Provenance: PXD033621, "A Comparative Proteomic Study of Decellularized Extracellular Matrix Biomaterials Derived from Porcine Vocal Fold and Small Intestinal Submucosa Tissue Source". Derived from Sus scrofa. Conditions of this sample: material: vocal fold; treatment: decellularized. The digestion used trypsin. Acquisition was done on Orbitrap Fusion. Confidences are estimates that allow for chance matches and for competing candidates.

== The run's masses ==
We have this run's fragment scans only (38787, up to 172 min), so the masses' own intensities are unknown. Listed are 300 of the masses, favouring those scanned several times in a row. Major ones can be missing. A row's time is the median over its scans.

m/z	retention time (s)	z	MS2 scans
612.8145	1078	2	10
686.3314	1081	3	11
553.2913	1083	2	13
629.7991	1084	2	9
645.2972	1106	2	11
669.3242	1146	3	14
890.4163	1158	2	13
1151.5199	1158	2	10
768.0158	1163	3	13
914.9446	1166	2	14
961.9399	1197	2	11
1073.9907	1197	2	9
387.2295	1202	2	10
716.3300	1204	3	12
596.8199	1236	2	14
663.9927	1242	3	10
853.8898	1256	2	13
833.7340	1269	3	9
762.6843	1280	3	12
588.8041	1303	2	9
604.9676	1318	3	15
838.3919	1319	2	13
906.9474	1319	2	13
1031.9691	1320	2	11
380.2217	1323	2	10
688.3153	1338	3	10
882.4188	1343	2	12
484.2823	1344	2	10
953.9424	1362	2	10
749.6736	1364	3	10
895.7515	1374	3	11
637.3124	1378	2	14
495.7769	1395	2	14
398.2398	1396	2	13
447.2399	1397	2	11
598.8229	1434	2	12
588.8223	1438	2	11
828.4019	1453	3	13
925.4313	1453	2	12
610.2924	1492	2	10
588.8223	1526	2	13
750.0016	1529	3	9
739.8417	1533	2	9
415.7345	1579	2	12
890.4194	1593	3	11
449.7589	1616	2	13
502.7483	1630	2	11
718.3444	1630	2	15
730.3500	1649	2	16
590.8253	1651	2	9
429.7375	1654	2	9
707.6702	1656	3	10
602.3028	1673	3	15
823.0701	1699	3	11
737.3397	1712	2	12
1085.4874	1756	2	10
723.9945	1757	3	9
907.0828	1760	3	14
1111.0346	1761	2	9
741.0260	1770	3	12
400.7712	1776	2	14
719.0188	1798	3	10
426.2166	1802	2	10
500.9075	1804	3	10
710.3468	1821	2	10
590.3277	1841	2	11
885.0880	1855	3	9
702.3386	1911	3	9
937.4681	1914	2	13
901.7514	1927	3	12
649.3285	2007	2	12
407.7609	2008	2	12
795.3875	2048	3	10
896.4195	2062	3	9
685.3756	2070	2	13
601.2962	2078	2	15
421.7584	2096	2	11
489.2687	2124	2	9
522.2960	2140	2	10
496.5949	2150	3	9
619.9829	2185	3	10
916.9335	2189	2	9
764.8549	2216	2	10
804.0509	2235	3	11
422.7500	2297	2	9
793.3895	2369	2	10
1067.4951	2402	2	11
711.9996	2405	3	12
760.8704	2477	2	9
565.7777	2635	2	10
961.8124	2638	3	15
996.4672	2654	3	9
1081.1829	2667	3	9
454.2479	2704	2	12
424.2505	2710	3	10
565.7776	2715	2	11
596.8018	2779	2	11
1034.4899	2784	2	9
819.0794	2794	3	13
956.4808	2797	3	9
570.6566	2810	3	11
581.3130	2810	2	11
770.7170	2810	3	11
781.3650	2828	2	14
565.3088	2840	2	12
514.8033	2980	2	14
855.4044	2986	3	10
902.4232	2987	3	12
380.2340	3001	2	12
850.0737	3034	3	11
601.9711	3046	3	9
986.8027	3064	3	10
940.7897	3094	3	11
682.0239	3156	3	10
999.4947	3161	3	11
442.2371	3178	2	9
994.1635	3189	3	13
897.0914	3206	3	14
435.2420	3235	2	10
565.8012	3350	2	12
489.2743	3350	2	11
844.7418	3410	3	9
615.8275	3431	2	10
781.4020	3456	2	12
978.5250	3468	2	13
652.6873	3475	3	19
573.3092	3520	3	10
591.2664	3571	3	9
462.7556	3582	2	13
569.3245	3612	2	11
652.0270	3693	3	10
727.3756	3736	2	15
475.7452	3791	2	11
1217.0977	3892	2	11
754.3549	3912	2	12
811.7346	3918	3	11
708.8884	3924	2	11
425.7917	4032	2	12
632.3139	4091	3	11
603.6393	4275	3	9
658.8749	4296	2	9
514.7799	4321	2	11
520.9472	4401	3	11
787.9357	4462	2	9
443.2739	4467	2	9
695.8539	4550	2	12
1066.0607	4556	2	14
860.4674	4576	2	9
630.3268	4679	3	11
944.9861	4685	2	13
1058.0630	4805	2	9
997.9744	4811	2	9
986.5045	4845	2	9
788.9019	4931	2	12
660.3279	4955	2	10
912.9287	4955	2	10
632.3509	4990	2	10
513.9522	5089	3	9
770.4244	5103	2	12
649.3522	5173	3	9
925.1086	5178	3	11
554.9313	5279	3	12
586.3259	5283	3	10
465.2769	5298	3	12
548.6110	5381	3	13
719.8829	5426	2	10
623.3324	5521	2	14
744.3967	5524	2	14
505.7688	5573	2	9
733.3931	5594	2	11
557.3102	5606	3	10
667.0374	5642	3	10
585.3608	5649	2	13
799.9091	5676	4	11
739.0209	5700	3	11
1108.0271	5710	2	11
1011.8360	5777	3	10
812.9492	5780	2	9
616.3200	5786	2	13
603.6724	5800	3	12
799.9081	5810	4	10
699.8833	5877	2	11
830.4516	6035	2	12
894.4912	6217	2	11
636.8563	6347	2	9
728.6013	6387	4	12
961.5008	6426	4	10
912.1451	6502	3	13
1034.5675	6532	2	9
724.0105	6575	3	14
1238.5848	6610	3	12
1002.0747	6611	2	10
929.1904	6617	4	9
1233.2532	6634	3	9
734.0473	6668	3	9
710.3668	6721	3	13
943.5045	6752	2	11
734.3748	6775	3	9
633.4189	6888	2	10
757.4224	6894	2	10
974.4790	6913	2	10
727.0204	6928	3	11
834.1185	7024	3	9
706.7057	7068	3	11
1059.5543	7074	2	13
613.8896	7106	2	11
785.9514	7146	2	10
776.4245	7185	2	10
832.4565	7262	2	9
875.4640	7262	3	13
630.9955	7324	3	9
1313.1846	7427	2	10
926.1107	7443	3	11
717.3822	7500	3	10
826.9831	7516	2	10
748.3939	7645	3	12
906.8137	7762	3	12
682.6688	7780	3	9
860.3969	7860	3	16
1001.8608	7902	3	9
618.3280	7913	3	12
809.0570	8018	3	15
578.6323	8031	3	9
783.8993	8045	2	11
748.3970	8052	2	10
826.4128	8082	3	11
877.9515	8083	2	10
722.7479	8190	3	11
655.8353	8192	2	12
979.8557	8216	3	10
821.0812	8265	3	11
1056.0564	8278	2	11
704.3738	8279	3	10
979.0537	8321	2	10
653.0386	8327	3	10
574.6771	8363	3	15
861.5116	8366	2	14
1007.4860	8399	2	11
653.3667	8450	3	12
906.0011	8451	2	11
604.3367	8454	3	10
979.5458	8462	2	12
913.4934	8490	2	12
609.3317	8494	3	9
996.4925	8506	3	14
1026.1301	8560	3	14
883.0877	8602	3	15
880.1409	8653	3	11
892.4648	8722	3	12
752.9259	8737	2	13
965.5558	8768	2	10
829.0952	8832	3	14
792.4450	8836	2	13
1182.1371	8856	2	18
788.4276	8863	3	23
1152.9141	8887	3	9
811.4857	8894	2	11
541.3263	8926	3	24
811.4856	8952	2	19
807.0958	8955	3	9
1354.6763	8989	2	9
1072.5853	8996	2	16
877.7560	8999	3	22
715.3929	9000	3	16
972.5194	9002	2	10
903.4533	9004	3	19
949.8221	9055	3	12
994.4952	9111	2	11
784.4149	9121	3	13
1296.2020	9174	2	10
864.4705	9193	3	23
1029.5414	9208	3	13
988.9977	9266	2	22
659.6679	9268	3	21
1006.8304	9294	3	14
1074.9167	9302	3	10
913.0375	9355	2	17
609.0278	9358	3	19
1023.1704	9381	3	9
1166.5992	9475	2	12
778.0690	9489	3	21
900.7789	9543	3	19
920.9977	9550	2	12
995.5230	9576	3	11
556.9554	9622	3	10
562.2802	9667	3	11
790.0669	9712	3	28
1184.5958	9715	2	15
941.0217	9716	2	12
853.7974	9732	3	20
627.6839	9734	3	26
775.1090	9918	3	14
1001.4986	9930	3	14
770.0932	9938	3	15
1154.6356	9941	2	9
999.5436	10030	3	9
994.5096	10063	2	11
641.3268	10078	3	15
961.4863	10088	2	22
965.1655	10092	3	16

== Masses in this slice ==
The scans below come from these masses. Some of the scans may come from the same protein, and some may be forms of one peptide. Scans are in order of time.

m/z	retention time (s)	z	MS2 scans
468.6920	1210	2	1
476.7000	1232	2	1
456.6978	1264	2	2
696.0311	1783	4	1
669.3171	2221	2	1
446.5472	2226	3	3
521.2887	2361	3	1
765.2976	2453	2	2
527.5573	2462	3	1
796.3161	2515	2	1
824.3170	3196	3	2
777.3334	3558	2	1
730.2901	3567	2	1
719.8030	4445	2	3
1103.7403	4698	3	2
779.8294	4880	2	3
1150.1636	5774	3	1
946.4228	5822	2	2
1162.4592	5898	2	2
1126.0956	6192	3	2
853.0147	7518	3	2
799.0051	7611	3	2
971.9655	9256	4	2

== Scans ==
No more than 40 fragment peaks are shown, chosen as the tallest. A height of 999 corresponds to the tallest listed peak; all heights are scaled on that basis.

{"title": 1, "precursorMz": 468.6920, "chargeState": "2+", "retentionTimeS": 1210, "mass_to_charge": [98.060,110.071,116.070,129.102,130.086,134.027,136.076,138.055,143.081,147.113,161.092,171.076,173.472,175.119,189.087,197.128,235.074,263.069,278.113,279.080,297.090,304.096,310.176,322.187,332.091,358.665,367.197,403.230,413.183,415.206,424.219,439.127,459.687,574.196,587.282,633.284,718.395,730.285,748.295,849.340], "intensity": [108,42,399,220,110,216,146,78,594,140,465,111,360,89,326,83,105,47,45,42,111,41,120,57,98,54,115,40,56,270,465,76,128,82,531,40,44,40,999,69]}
Identified fragments: {"147.113": "y1 +K", "310.176": "y2 +Y", "367.197": "y3 +G", "424.219": "y4 +G", "587.282": "y5 +Y", "748.295": "y6 +C(+58.01)", "849.340": "y7 +T", "189.087": "b2 +ST", "129.102": "y1-H2O", "130.086": "y1-NH3", "171.076": "b2-H2O", "332.091": "b3-H2O", "161.092": "a2", "459.687": "prec-H2O++", "235.074": "internal TC(+58.01)-CO", "263.069": "internal TC(+58.01)", "278.113": "internal YGG", "439.127": "internal C(+58.01)YGG", "136.076": "imm Y"}
Likeliest peptide: STC(+58.01)YGGYK
Posterior probability: 99%

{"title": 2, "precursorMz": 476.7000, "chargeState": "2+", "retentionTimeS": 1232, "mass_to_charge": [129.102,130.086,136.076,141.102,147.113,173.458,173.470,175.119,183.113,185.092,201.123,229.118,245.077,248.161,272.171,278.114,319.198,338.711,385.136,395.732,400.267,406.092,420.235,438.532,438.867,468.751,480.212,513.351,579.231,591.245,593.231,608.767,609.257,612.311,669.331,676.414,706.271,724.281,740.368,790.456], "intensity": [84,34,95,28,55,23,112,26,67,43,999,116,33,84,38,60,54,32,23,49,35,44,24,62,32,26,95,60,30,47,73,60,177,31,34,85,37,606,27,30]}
Identified fragments: {"147.113": "y1 +K", "248.161": "y2 +T", "319.198": "y3 +A", "480.212": "y4 +C(+58.01)", "609.257": "y5 +E", "724.281": "y6 +D", "229.118": "b2 +DL", "129.102": "y1-H2O", "130.086": "y1-NH3", "591.245": "y5-H2O", "706.271": "y6-H2O", "201.123": "a2", "245.077": "internal DE", "406.092": "internal DEC(+58.01)"}
Likeliest peptide: DLDEC(+58.01)ATK
Posterior probability: 99%

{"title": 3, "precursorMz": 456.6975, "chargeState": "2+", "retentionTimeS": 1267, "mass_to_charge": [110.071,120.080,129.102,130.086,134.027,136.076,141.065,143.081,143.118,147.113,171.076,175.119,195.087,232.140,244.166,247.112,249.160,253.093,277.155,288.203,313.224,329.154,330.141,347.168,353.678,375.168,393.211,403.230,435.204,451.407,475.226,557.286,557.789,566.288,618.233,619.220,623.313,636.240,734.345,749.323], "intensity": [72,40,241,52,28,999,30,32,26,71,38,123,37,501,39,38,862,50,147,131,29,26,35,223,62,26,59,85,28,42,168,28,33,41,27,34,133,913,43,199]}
Identified fragments: {"175.119": "y1 +R", "232.140": "y2 +G", "347.168": "y3 +N(+0.98)", "475.226": "y4 +Q", "636.240": "y5 +C(+58.01)", "749.323": "y6 +L", "375.168": "y6++", "277.155": "b2 +YL", "329.154": "y3-H2O", "330.141": "y3-NH3", "619.220": "y5-NH3", "249.160": "a2", "136.076": "imm Y"}
Likeliest peptide: YLC(+58.01)QN(+0.98)GR
Posterior probability: 99%

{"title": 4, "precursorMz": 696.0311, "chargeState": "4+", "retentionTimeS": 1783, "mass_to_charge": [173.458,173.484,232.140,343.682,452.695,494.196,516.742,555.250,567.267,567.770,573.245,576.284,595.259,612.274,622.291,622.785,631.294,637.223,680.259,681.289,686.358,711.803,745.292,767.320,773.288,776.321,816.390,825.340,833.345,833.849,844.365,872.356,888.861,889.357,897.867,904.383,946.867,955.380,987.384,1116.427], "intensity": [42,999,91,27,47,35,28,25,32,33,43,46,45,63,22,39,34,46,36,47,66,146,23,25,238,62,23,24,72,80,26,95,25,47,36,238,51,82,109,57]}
Identified fragments: {"232.140": "y2 +GR", "637.223": "y5 +C(+58.01)EN(+0.98)", "904.383": "y8 +PGI", "452.695": "y8++", "516.742": "y9++ +K", "567.267": "y10++ +T", "631.294": "y11++ +Q", "711.803": "y12++ +C(+58.01)", "776.321": "y13++ +E", "833.345": "y14++ +N", "897.867": "y15++ +E", "955.380": "y16++ +D", "555.250": "b5", "612.274": "b6 +G", "773.288": "b7 +C(+58.01)", "872.356": "b8 +V", "987.384": "b9 +D", "494.196": "b9++", "1116.427": "b10 +E", "680.259": "b12++ +NE", "622.291": "y11-H2O++", "622.785": "y11-NH3++", "767.320": "y13-H2O++", "888.861": "y15-H2O++", "889.357": "y15-NH3++", "946.867": "y16-NH3++", "745.292": "a7", "844.365": "a8", "567.770": "y10++ 13C", "833.849": "y14++ 13C"}
Likeliest peptide: RPDGEGC(+58.01)VDENEC(+58.01)QTKPGIC(+58.01)EN(+0.98)GR
Posterior probability: 98%

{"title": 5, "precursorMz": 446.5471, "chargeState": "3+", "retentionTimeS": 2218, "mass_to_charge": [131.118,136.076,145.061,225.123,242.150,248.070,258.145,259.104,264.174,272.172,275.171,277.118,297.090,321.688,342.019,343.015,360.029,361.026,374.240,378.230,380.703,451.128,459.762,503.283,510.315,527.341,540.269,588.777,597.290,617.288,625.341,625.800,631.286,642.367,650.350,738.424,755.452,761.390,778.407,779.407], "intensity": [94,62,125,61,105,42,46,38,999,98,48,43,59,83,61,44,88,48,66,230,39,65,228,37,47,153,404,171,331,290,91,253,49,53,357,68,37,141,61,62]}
Identified fragments: {"272.172": "y2 +PR", "527.341": "y4 +VR", "264.174": "y4++", "642.367": "y5 +D", "321.688": "y5++", "755.452": "y6 +L", "378.230": "y6++", "459.762": "y7++ +Y", "540.269": "y8++ +C(+58.01)", "597.290": "y9++ +N", "625.800": "y10++ +G", "145.061": "b2 +SG", "259.104": "b3 +N", "510.315": "y4-NH3", "625.341": "y5-NH3", "738.424": "y6-NH3", "588.777": "y9-NH3++", "617.288": "y10-NH3++", "136.076": "imm Y"}
Likeliest peptide: SGNC(+58.01)YLDVRPR
Posterior probability: 99%

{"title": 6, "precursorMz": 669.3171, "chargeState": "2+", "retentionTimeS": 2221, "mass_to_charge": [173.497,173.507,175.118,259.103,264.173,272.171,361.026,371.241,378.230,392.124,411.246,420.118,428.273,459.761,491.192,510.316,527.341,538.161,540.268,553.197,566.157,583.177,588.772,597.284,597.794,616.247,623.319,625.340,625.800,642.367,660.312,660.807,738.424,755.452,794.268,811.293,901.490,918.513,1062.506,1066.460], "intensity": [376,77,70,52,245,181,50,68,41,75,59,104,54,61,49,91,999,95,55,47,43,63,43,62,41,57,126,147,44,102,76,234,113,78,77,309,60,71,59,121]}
Same neutral mass as scan 5, in a different charge state and at about the same time. Recurring here: scan 5's y4, y5, y6, y6++, y7++, y8++, y9++ and y10++.
Identified fragments: {"175.118": "y1 +R", "272.171": "y2 +P", "428.273": "y3 +R", "527.341": "y4 +V", "642.367": "y5 +D", "755.452": "y6 +L", "378.230": "y6++", "918.513": "y7 +Y", "459.761": "y7++", "540.268": "y8++ +C(+58.01)", "597.284": "y9++ +N", "625.800": "y10++ +G", "259.103": "b3 +SGN", "420.118": "b4 +C(+58.01)", "583.177": "b5 +Y", "811.293": "b7 +LD", "1066.460": "b9 +VR", "411.246": "y3-NH3", "510.316": "y4-NH3", "625.340": "y5-NH3", "738.424": "y6-NH3", "901.490": "y7-NH3", "1062.506": "y8-NH3", "588.772": "y9-NH3++", "566.157": "b5-NH3", "794.268": "b7-NH3", "392.124": "a4", "660.312": "prec-H2O++", "660.807": "prec-NH3++", "553.197": "internal C(+58.01)YLD"}
Likeliest peptide: SGNC(+58.01)YLDVRPR
Posterior probability: 99%

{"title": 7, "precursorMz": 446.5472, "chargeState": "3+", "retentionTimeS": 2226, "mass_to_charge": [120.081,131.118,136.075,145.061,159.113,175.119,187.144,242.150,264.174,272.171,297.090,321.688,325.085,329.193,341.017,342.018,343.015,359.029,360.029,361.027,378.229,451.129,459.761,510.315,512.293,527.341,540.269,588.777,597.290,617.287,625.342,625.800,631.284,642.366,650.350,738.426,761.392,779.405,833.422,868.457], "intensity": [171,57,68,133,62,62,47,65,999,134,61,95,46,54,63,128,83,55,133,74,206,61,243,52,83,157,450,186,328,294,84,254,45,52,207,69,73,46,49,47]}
The same neutral mass as scan 6, at another charge and at about the same time. Recurring here: that scan's y2, y4, y5, y6++, y7++, y8++, y9++ and y10++.
Identified fragments: {"175.119": "y1 +R", "272.171": "y2 +P", "527.341": "y4 +VR", "264.174": "y4++", "642.366": "y5 +D", "321.688": "y5++", "378.229": "y6++ +L", "459.761": "y7++ +Y", "540.269": "y8++ +C(+58.01)", "597.290": "y9++ +N", "625.800": "y10++ +G", "145.061": "b2 +SG", "510.315": "y4-NH3", "625.342": "y5-NH3", "738.426": "y6-NH3", "588.777": "y9-NH3++", "617.287": "y10-NH3++", "297.090": "internal C(+58.01)Y-CO", "325.085": "internal C(+58.01)Y", "136.075": "imm Y"}
Likeliest peptide: SGNC(+58.01)YLDVRPR
Posterior probability: 99%

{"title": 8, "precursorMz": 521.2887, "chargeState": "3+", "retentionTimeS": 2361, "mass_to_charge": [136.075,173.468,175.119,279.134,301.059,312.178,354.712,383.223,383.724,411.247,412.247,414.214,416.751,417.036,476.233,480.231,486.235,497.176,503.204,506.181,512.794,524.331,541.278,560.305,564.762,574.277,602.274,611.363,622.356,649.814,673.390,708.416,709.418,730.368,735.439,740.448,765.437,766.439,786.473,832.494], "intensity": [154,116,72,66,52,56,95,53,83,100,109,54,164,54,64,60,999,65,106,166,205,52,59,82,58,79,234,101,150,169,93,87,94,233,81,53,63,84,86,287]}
Identified fragments: {"622.356": "y6", "735.439": "y7 +L", "832.494": "y8 +P", "416.751": "y8++", "503.204": "b4", "602.274": "b5 +V", "730.368": "b6 +K", "414.214": "b7++ +P", "574.277": "a5", "486.235": "internal C(+58.01)VKP"}
Likeliest peptide: RGQC(+58.01)VKPLFGAVTK
Posterior probability: 90%

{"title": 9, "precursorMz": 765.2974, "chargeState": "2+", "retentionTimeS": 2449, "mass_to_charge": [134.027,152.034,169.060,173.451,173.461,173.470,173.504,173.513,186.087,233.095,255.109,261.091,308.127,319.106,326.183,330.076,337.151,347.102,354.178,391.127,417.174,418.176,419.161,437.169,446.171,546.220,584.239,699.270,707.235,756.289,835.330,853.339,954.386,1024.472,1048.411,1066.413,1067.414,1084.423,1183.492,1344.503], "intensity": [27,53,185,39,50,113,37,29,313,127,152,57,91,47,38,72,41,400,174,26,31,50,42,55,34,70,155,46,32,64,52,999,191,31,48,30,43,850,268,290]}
Identified fragments: no assignments
Likeliest peptide: no peptide assigned

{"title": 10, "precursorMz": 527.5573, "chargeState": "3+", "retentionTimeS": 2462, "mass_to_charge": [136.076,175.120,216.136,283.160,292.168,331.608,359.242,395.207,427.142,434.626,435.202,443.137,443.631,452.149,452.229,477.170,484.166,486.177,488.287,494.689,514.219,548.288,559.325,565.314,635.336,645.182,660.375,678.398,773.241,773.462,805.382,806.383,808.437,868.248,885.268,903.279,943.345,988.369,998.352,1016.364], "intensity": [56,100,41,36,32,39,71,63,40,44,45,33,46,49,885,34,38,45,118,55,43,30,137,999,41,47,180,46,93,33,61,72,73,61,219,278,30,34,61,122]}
Identified fragments: no assignments
Likeliest peptide: no reliable match

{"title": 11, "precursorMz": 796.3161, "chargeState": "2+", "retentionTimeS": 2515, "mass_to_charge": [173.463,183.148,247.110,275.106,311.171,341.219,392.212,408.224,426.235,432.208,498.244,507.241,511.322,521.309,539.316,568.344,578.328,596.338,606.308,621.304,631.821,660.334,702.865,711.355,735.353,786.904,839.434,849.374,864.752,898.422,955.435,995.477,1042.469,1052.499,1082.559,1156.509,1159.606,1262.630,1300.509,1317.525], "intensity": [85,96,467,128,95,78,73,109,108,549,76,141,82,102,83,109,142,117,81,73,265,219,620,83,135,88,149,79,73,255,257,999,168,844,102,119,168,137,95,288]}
Identified fragments: {"392.212": "y4", "507.241": "y5 +D", "606.308": "y6 +V", "735.353": "y7 +E", "898.422": "y8 +Y", "955.435": "y9 +G", "1042.469": "y10 +S", "1156.509": "y11 +N", "1317.525": "y12 +C(+58.01)", "275.106": "b2 +C(+58.01)I", "1300.509": "y12-NH3", "247.110": "a2"}
Likeliest peptide: C(+58.01)IC(+58.01)NSGYEVDSTGK
Posterior probability: 99%

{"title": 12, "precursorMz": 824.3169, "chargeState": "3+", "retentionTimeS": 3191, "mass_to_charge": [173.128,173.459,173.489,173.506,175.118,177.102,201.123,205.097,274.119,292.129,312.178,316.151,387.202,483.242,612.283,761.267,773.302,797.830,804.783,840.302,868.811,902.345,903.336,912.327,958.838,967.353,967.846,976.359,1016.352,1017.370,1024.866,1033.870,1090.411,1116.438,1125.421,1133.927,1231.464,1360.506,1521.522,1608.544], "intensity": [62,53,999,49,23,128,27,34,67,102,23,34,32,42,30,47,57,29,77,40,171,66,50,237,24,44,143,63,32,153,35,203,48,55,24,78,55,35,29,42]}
Identified fragments: {"175.118": "y1 +R", "312.178": "y2 +H", "483.242": "y4 +GN", "612.283": "y5 +E", "773.302": "y6 +C(+58.01)", "902.345": "y7 +E", "1017.370": "y8 +D", "1116.438": "y9 +V", "1231.464": "y10 +D", "1360.506": "y11 +E", "1521.522": "y12 +C(+58.01)", "761.267": "y12++", "1608.544": "y13 +S", "804.783": "y13++", "840.302": "y14++ +A", "868.811": "y15++ +G", "912.327": "y16++ +S", "976.359": "y17++ +Q", "1033.870": "y18++ +D", "1090.411": "y19++ +L", "1133.927": "y20++ +S", "205.097": "b2 +GF", "292.129": "b3 +S", "967.353": "y17-H2O++", "967.846": "y17-NH3++", "1024.866": "y18-H2O++", "1125.421": "y20-NH3++", "274.119": "b3-H2O", "387.202": "b4-H2O", "177.102": "a2", "173.128": "internal SL-CO", "201.123": "internal SL", "316.151": "internal SLD"}
Likeliest peptide: GFSLDQSGASC(+58.01)EDVDEC(+58.01)EGNHR
Posterior probability: 99%

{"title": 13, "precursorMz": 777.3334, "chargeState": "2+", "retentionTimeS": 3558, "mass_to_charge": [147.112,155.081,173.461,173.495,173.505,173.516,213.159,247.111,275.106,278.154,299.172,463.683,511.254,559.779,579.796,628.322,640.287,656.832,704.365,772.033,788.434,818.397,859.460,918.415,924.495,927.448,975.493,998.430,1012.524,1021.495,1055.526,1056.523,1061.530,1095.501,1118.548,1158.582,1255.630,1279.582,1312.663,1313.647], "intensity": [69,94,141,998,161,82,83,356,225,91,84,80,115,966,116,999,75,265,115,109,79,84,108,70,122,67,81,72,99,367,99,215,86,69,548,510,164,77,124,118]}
Identified fragments: {"147.112": "y1 +K", "704.365": "y6", "1021.495": "y9 +PGY", "511.254": "y9++", "1118.548": "y10 +P", "559.779": "y10++", "1279.582": "y11 +C(+58.01)", "640.287": "y11++", "275.106": "b2 +C(+58.01)I", "247.111": "a2"}
Likeliest peptide: C(+58.01)IC(+58.01)PPGYSLQNDK
Posterior probability: 90%

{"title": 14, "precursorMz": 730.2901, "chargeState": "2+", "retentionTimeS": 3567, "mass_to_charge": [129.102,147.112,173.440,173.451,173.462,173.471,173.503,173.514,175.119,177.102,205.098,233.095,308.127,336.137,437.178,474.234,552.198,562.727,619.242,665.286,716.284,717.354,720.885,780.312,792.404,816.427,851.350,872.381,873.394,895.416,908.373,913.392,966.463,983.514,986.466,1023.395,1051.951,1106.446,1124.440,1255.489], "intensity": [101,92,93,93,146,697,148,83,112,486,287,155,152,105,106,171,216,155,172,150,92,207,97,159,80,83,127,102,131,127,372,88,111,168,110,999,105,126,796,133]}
Identified fragments: {"147.112": "y1 +K", "308.127": "y2 +C(+58.01)", "552.198": "y4 +DE", "665.286": "y5 +I", "780.312": "y6 +D", "851.350": "y7 +A", "1124.440": "y10 +TN(+0.98)G", "562.727": "y10++", "1255.489": "y11 +M", "205.098": "b2 +GF", "336.137": "b3 +M", "437.178": "b4 +T", "908.373": "b9", "1023.395": "b10 +D", "129.102": "y1-H2O", "1106.446": "y10-H2O", "619.242": "y11-H2O++", "177.102": "a2", "233.095": "internal MT"}
Likeliest peptide: GFMTN(+0.98)GADIDEC(+58.01)K
Posterior probability: 99%

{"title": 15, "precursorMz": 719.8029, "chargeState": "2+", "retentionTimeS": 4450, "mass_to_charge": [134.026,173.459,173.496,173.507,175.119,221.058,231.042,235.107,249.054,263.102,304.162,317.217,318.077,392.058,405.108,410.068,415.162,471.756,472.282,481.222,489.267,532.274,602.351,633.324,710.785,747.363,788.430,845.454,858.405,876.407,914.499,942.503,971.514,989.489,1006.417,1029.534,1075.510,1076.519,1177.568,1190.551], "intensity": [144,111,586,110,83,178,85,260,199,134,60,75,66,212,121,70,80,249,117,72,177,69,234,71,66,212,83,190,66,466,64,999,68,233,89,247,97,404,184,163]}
Identified fragments: {"317.217": "y3 +GIK", "489.267": "y5 +GD", "602.351": "y6 +I", "788.430": "y7 +W", "845.454": "y8 +G", "942.503": "y9 +P", "471.756": "y9++", "1029.534": "y10 +S", "1190.551": "y11 +C(+58.01)", "249.054": "b2 +C(+58.01)S", "410.068": "b3 +C(+58.01)", "231.042": "b2-H2O", "392.058": "b3-H2O", "134.026": "a1", "221.058": "a2"}
Likeliest peptide: C(+58.01)SC(+58.01)SPGWIGDGIK
Posterior probability: 99%
Probable co-eluting peptide: DFTSLENTVEER, charge 2, m/z 720.34; its peaks: y1 175.119, b2 263.102, y2 304.162, y4 532.274, y5 633.324, y6 747.363, y7 876.407, y8 989.489, y9 1076.519, y10 1177.568

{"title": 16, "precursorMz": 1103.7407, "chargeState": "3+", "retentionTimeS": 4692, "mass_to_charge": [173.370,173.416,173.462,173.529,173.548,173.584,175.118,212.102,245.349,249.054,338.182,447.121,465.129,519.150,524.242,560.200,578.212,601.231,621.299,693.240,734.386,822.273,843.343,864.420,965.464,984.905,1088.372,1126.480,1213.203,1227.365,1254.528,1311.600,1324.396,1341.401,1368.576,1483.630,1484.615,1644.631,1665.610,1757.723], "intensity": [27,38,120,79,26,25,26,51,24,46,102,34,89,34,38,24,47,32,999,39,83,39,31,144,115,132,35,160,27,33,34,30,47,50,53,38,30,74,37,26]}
Identified fragments: no assignments
Likeliest peptide: unidentified

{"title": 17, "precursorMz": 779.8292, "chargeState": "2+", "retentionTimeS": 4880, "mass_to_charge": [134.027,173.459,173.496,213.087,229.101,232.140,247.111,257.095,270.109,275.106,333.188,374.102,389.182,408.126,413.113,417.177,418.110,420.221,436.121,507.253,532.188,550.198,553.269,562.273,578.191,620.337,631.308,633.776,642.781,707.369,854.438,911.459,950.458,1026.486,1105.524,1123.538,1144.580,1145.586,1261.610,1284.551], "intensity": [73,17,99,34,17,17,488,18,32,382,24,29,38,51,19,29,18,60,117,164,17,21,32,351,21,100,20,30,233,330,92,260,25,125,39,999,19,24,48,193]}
Identified fragments: {"232.140": "y2 +GR", "333.188": "y3 +T", "420.221": "y4 +S", "507.253": "y5 +S", "620.337": "y6 +L", "707.369": "y7 +S", "854.438": "y8 +F", "911.459": "y9 +G", "1026.486": "y10 +D", "1123.538": "y11 +P", "562.273": "y11++", "1284.551": "y12 +C(+58.01)", "642.781": "y12++", "275.106": "b2 +C(+58.01)L", "436.121": "b3 +C(+58.01)", "1105.524": "y11-H2O", "553.269": "y11-H2O++", "633.776": "y12-H2O++", "257.095": "b2-H2O", "418.110": "b3-H2O", "134.027": "a1", "247.111": "a2", "408.126": "a3", "213.087": "internal PD", "270.109": "internal PDG", "374.102": "internal C(+58.01)PD", "417.177": "internal PDGF"}
Likeliest peptide: C(+58.01)LC(+58.01)PDGFSLSSTGR
Posterior probability: 99%

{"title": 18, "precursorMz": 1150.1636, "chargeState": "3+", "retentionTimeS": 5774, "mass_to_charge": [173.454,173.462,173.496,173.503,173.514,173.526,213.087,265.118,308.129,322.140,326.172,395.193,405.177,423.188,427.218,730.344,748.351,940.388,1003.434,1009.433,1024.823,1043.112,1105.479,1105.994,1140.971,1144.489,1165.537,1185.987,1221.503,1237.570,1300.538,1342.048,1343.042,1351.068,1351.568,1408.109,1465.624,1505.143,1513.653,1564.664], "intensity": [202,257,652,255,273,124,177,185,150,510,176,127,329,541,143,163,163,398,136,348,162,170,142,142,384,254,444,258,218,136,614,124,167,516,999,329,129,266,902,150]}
Identified fragments: {"308.129": "y2 +C(+58.01)K", "940.388": "y7", "1165.537": "y9 +PK", "1105.479": "y18++", "1185.987": "y19++ +C(+58.01)", "1221.503": "y20++ +A", "1300.538": "y22++ +GT", "1351.068": "y23++ +T", "1513.653": "y26++ +PDI", "1043.112": "y27+++ +T", "322.140": "b3 +TGY", "423.188": "b4 +T", "748.351": "b7 +PDI", "1342.048": "y23-H2O++", "1505.143": "y26-NH3++", "405.177": "b4-H2O", "730.344": "b7-H2O", "395.193": "a4", "1144.489": "prec-NH3+++", "213.087": "internal PD", "265.118": "internal YT", "326.172": "internal PDI", "427.218": "internal TPDI", "1351.568": "y23++ 13C"}
Likeliest peptide: TGYTPDITGTAC(+58.01)VDLNEC(+58.01)NQAPKPC(+58.01)NFIC(+58.01)K
Posterior probability: 90%

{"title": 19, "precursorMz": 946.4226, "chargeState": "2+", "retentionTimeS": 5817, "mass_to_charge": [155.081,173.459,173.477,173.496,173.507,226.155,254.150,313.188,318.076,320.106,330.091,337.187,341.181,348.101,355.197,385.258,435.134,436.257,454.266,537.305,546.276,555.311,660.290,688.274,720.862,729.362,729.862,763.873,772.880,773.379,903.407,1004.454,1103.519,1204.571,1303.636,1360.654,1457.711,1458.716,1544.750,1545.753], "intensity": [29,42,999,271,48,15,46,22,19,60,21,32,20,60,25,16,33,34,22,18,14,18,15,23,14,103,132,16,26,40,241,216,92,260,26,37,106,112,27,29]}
Identified fragments: {"385.258": "y3 +PIR", "546.276": "y4 +C(+58.01)", "903.407": "y7 +PEM", "1004.454": "y8 +T", "1103.519": "y9 +V", "1204.571": "y10 +T", "1303.636": "y11 +V", "1360.654": "y12 +G", "1457.711": "y13 +P", "729.362": "y13++", "1544.750": "y14 +S", "772.880": "y14++", "348.101": "b2 +C(+58.01)W", "435.134": "b3 +S", "688.274": "b6 +PGV", "660.290": "y5-NH3", "763.873": "y14-H2O++", "330.091": "b2-H2O", "320.106": "a2", "155.081": "internal PG", "254.150": "internal PGV", "341.181": "internal SPGV", "355.197": "internal PGVT", "454.266": "internal PGVTV", "555.311": "internal PGVTVT", "729.862": "y13++ 13C", "773.379": "y14++ 13C", "1458.716": "y13 13C", "1545.753": "y14 13C"}
Likeliest peptide: C(+58.01)WSPGVTVTPEMC(+58.01)PIR
Posterior probability: 99%

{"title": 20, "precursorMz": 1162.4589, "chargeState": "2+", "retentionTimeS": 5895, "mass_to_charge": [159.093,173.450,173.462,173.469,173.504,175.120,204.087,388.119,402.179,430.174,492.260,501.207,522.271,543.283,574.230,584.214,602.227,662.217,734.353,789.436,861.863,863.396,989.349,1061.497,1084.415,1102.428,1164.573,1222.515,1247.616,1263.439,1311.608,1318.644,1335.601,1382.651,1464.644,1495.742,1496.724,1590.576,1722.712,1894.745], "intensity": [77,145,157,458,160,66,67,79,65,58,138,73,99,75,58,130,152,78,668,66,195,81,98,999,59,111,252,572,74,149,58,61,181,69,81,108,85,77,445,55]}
Identified fragments: {"175.120": "y1 +R", "522.271": "y4 +EAF", "734.353": "y6 +PD", "863.396": "y7 +E", "1061.497": "y9 +PT", "1222.515": "y10 +C(+58.01)", "1335.601": "y11 +L", "1464.644": "y12 +E", "1722.712": "y14 +PC(+58.01)", "861.863": "y14++", "1894.745": "y16 +GD", "430.174": "b4", "602.227": "b6 +GD", "989.349": "b9 +PC(+58.01)E", "1102.428": "b10 +L", "1263.439": "b11 +C(+58.01)", "1590.576": "b14 +PTE", "584.214": "b6-H2O", "1084.415": "b10-H2O", "402.179": "a4", "574.230": "a6", "388.119": "internal PC(+58.01)E", "501.207": "internal PC(+58.01)EL", "662.217": "internal PC(+58.01)ELC(+58.01)", "159.093": "imm W"}
Likeliest peptide: GEGWGDPC(+58.01)ELC(+58.01)PTEPDEAFR
Posterior probability: 99%

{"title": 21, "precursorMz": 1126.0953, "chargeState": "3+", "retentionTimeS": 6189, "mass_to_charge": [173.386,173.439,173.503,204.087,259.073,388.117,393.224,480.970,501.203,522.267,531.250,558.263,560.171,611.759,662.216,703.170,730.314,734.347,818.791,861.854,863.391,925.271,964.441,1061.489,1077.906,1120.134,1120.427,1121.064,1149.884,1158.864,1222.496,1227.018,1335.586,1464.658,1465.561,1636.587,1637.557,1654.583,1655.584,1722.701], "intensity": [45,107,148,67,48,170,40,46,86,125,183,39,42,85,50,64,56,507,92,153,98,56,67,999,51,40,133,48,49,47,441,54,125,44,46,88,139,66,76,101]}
Relative to scan 20, the neutral mass is about 1052.36 Da heavier. Shared peaks include that scan's y4, y6, y7, y9, y10, y11, y14 and y14++. Moved by the same mass: scan 20's b6 to 1654.583 (b14 here).
Identified fragments: {"393.224": "y3 +AFR", "522.267": "y4 +E", "734.347": "y6 +PD", "863.391": "y7 +E", "964.441": "y8 +T", "1061.489": "y9 +P", "531.250": "y9++", "1222.496": "y10 +C(+58.01)", "611.759": "y10++", "1335.586": "y11 +L", "1722.701": "y14 +PC(+58.01)E", "861.854": "y14++", "925.271": "b7", "1654.583": "b14", "1077.906": "b18++", "1636.587": "b14-H2O", "1637.557": "b14-NH3", "818.791": "b14-H2O++", "1149.884": "b19-NH3++", "1120.427": "prec-NH3+++", "259.073": "internal PC(+58.01)", "388.117": "internal PC(+58.01)E", "501.203": "internal PC(+58.01)EL", "662.216": "internal PC(+58.01)ELC(+58.01)", "1655.584": "b14 13C"}
Likeliest peptide: QEC(+58.01)C(+58.01)C(+58.01)ALKGEGWGDPC(+58.01)ELC(+58.01)PTEPDEAFR
Posterior probability: 90%

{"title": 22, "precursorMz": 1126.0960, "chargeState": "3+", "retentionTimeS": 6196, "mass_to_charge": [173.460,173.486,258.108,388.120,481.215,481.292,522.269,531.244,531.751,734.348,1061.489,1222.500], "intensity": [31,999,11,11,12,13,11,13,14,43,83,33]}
The same precursor as scan 21 and at about the same time. The peaks in common include scan 21's y4, y6, y9, y9++ and y10.
Identified fragments: {"522.269": "y4", "734.348": "y6 +PD", "1061.489": "y9 +PTE", "531.244": "y9++", "1222.500": "y10 +C(+58.01)", "258.108": "b2 +QE", "531.751": "y9++ 13C"}
Likeliest peptide: QEC(+58.01)C(+58.01)C(+58.01)ALKGEGWGDPC(+58.01)ELC(+58.01)PTEPDEAFR
Posterior probability: 60%

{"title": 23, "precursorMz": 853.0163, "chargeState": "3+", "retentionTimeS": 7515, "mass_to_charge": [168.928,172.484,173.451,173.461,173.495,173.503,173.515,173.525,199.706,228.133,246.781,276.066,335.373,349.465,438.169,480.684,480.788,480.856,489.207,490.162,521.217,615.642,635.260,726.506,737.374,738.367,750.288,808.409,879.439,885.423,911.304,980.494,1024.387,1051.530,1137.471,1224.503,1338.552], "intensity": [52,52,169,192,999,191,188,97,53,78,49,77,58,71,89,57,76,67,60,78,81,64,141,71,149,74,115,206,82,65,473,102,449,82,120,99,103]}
Identified fragments: {"521.217": "y4", "635.260": "y5 +N", "750.288": "y6 +D", "911.304": "y7 +C(+58.01)", "1024.387": "y8 +L", "1137.471": "y9 +L", "1224.503": "y10 +S", "1338.552": "y11 +N", "276.066": "b2 +NC(+58.01)", "490.162": "b4 +VD", "489.207": "internal C(+58.01)VDI"}
Likeliest peptide: NC(+58.01)VDINEC(+58.01)VLNSLLC(+58.01)DNGQC(+58.01)R
Posterior probability: 99%

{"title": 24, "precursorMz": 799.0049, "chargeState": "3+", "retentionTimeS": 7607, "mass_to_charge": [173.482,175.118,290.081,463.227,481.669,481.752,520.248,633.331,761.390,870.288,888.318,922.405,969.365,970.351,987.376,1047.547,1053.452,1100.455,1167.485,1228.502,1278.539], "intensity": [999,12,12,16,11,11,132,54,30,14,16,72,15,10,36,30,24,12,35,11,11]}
Identified fragments: {"175.118": "y1 +R", "463.227": "y4 +SSN", "520.248": "y5 +G", "633.331": "y6 +I", "761.390": "y7 +Q", "922.405": "y8 +C(+58.01)", "1053.452": "y9 +M", "1167.485": "y10 +N", "888.318": "b7", "987.376": "b8 +V", "1100.455": "b9 +L", "1228.502": "b10 +Q", "1278.539": "y11-NH3", "870.288": "b7-H2O", "969.365": "b8-H2O"}
Likeliest peptide: EGYC(+58.01)FTEVLQNMC(+58.01)QIGSSNR
Posterior probability: 99%

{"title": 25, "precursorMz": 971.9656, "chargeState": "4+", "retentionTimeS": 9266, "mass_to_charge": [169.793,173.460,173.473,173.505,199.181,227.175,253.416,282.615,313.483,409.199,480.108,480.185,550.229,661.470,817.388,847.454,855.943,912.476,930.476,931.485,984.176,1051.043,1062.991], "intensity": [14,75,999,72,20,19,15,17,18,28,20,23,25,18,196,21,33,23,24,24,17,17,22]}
Identified fragments: {"550.229": "y5", "817.388": "y8 +PGL", "409.199": "y8++", "930.476": "y9 +L", "227.175": "b2 +IL", "199.181": "a2", "931.485": "y9 13C"}
Likeliest peptide: ILC(+58.01)PGGEGFRPNPITVILEDIDEC(+58.01)QELPGLC(+58.01)QGGK
Posterior probability: 60%

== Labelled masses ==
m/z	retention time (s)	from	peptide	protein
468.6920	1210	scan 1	STC(+58.01)YGGYK	FBN1
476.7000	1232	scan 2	DLDEC(+58.01)ATK	FBN1
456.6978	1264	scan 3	YLC(+58.01)QN(+0.98)GR	a variant or close relative of FBN1
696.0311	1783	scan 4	RPDGEGC(+58.01)VDENEC(+58.01)QTKPGIC(+58.01)EN(+0.98)GR	FBN1
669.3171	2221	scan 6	SGNC(+58.01)YLDVRPR	FBN1
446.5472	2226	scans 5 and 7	SGNC(+58.01)YLDVRPR	FBN1
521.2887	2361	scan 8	RGQC(+58.01)VKPLFGAVTK	FBN1
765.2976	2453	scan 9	no label	-
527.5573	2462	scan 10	no label	-
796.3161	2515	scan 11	C(+58.01)IC(+58.01)NSGYEVDSTGK	FBN1
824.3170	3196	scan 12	GFSLDQSGASC(+58.01)EDVDEC(+58.01)EGNHR	FBN1
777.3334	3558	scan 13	C(+58.01)IC(+58.01)PPGYSLQNDK	FBN1
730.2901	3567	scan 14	GFMTN(+0.98)GADIDEC(+58.01)K	FBN1
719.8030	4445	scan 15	C(+58.01)SC(+58.01)SPGWIGDGIK	FBN1
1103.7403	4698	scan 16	no label	-
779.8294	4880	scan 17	C(+58.01)LC(+58.01)PDGFSLSSTGR	FBN1
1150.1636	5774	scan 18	TGYTPDITGTAC(+58.01)VDLNEC(+58.01)NQAPKPC(+58.01)NFIC(+58.01)K	FBN1
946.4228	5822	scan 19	C(+58.01)WSPGVTVTPEMC(+58.01)PIR	FBN1
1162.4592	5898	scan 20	GEGWGDPC(+58.01)ELC(+58.01)PTEPDEAFR	FBN1
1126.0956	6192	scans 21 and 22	QEC(+58.01)C(+58.01)C(+58.01)ALKGEGWGDPC(+58.01)ELC(+58.01)PTEPDEAFR	FBN1
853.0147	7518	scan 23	NC(+58.01)VDINEC(+58.01)VLNSLLC(+58.01)DNGQC(+58.01)R	FBN1
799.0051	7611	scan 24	EGYC(+58.01)FTEVLQNMC(+58.01)QIGSSNR	FBN1
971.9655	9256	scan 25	ILC(+58.01)PGGEGFRPNPITVILEDIDEC(+58.01)QELPGLC(+58.01)QGGK (uncertain)	FBN1, if the peptide is right

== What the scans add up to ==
- Scans 1, 2, 3, 4, 5, 6, 7, 8, 11, 12, 13, 14, 15, 17, 18, 19, 20, 21, 23 and 24: 18 peptides of Fibrillin-1 (FBN1, Q9TV36) or of its close relatives. Scans 22 and 25 may belong here too.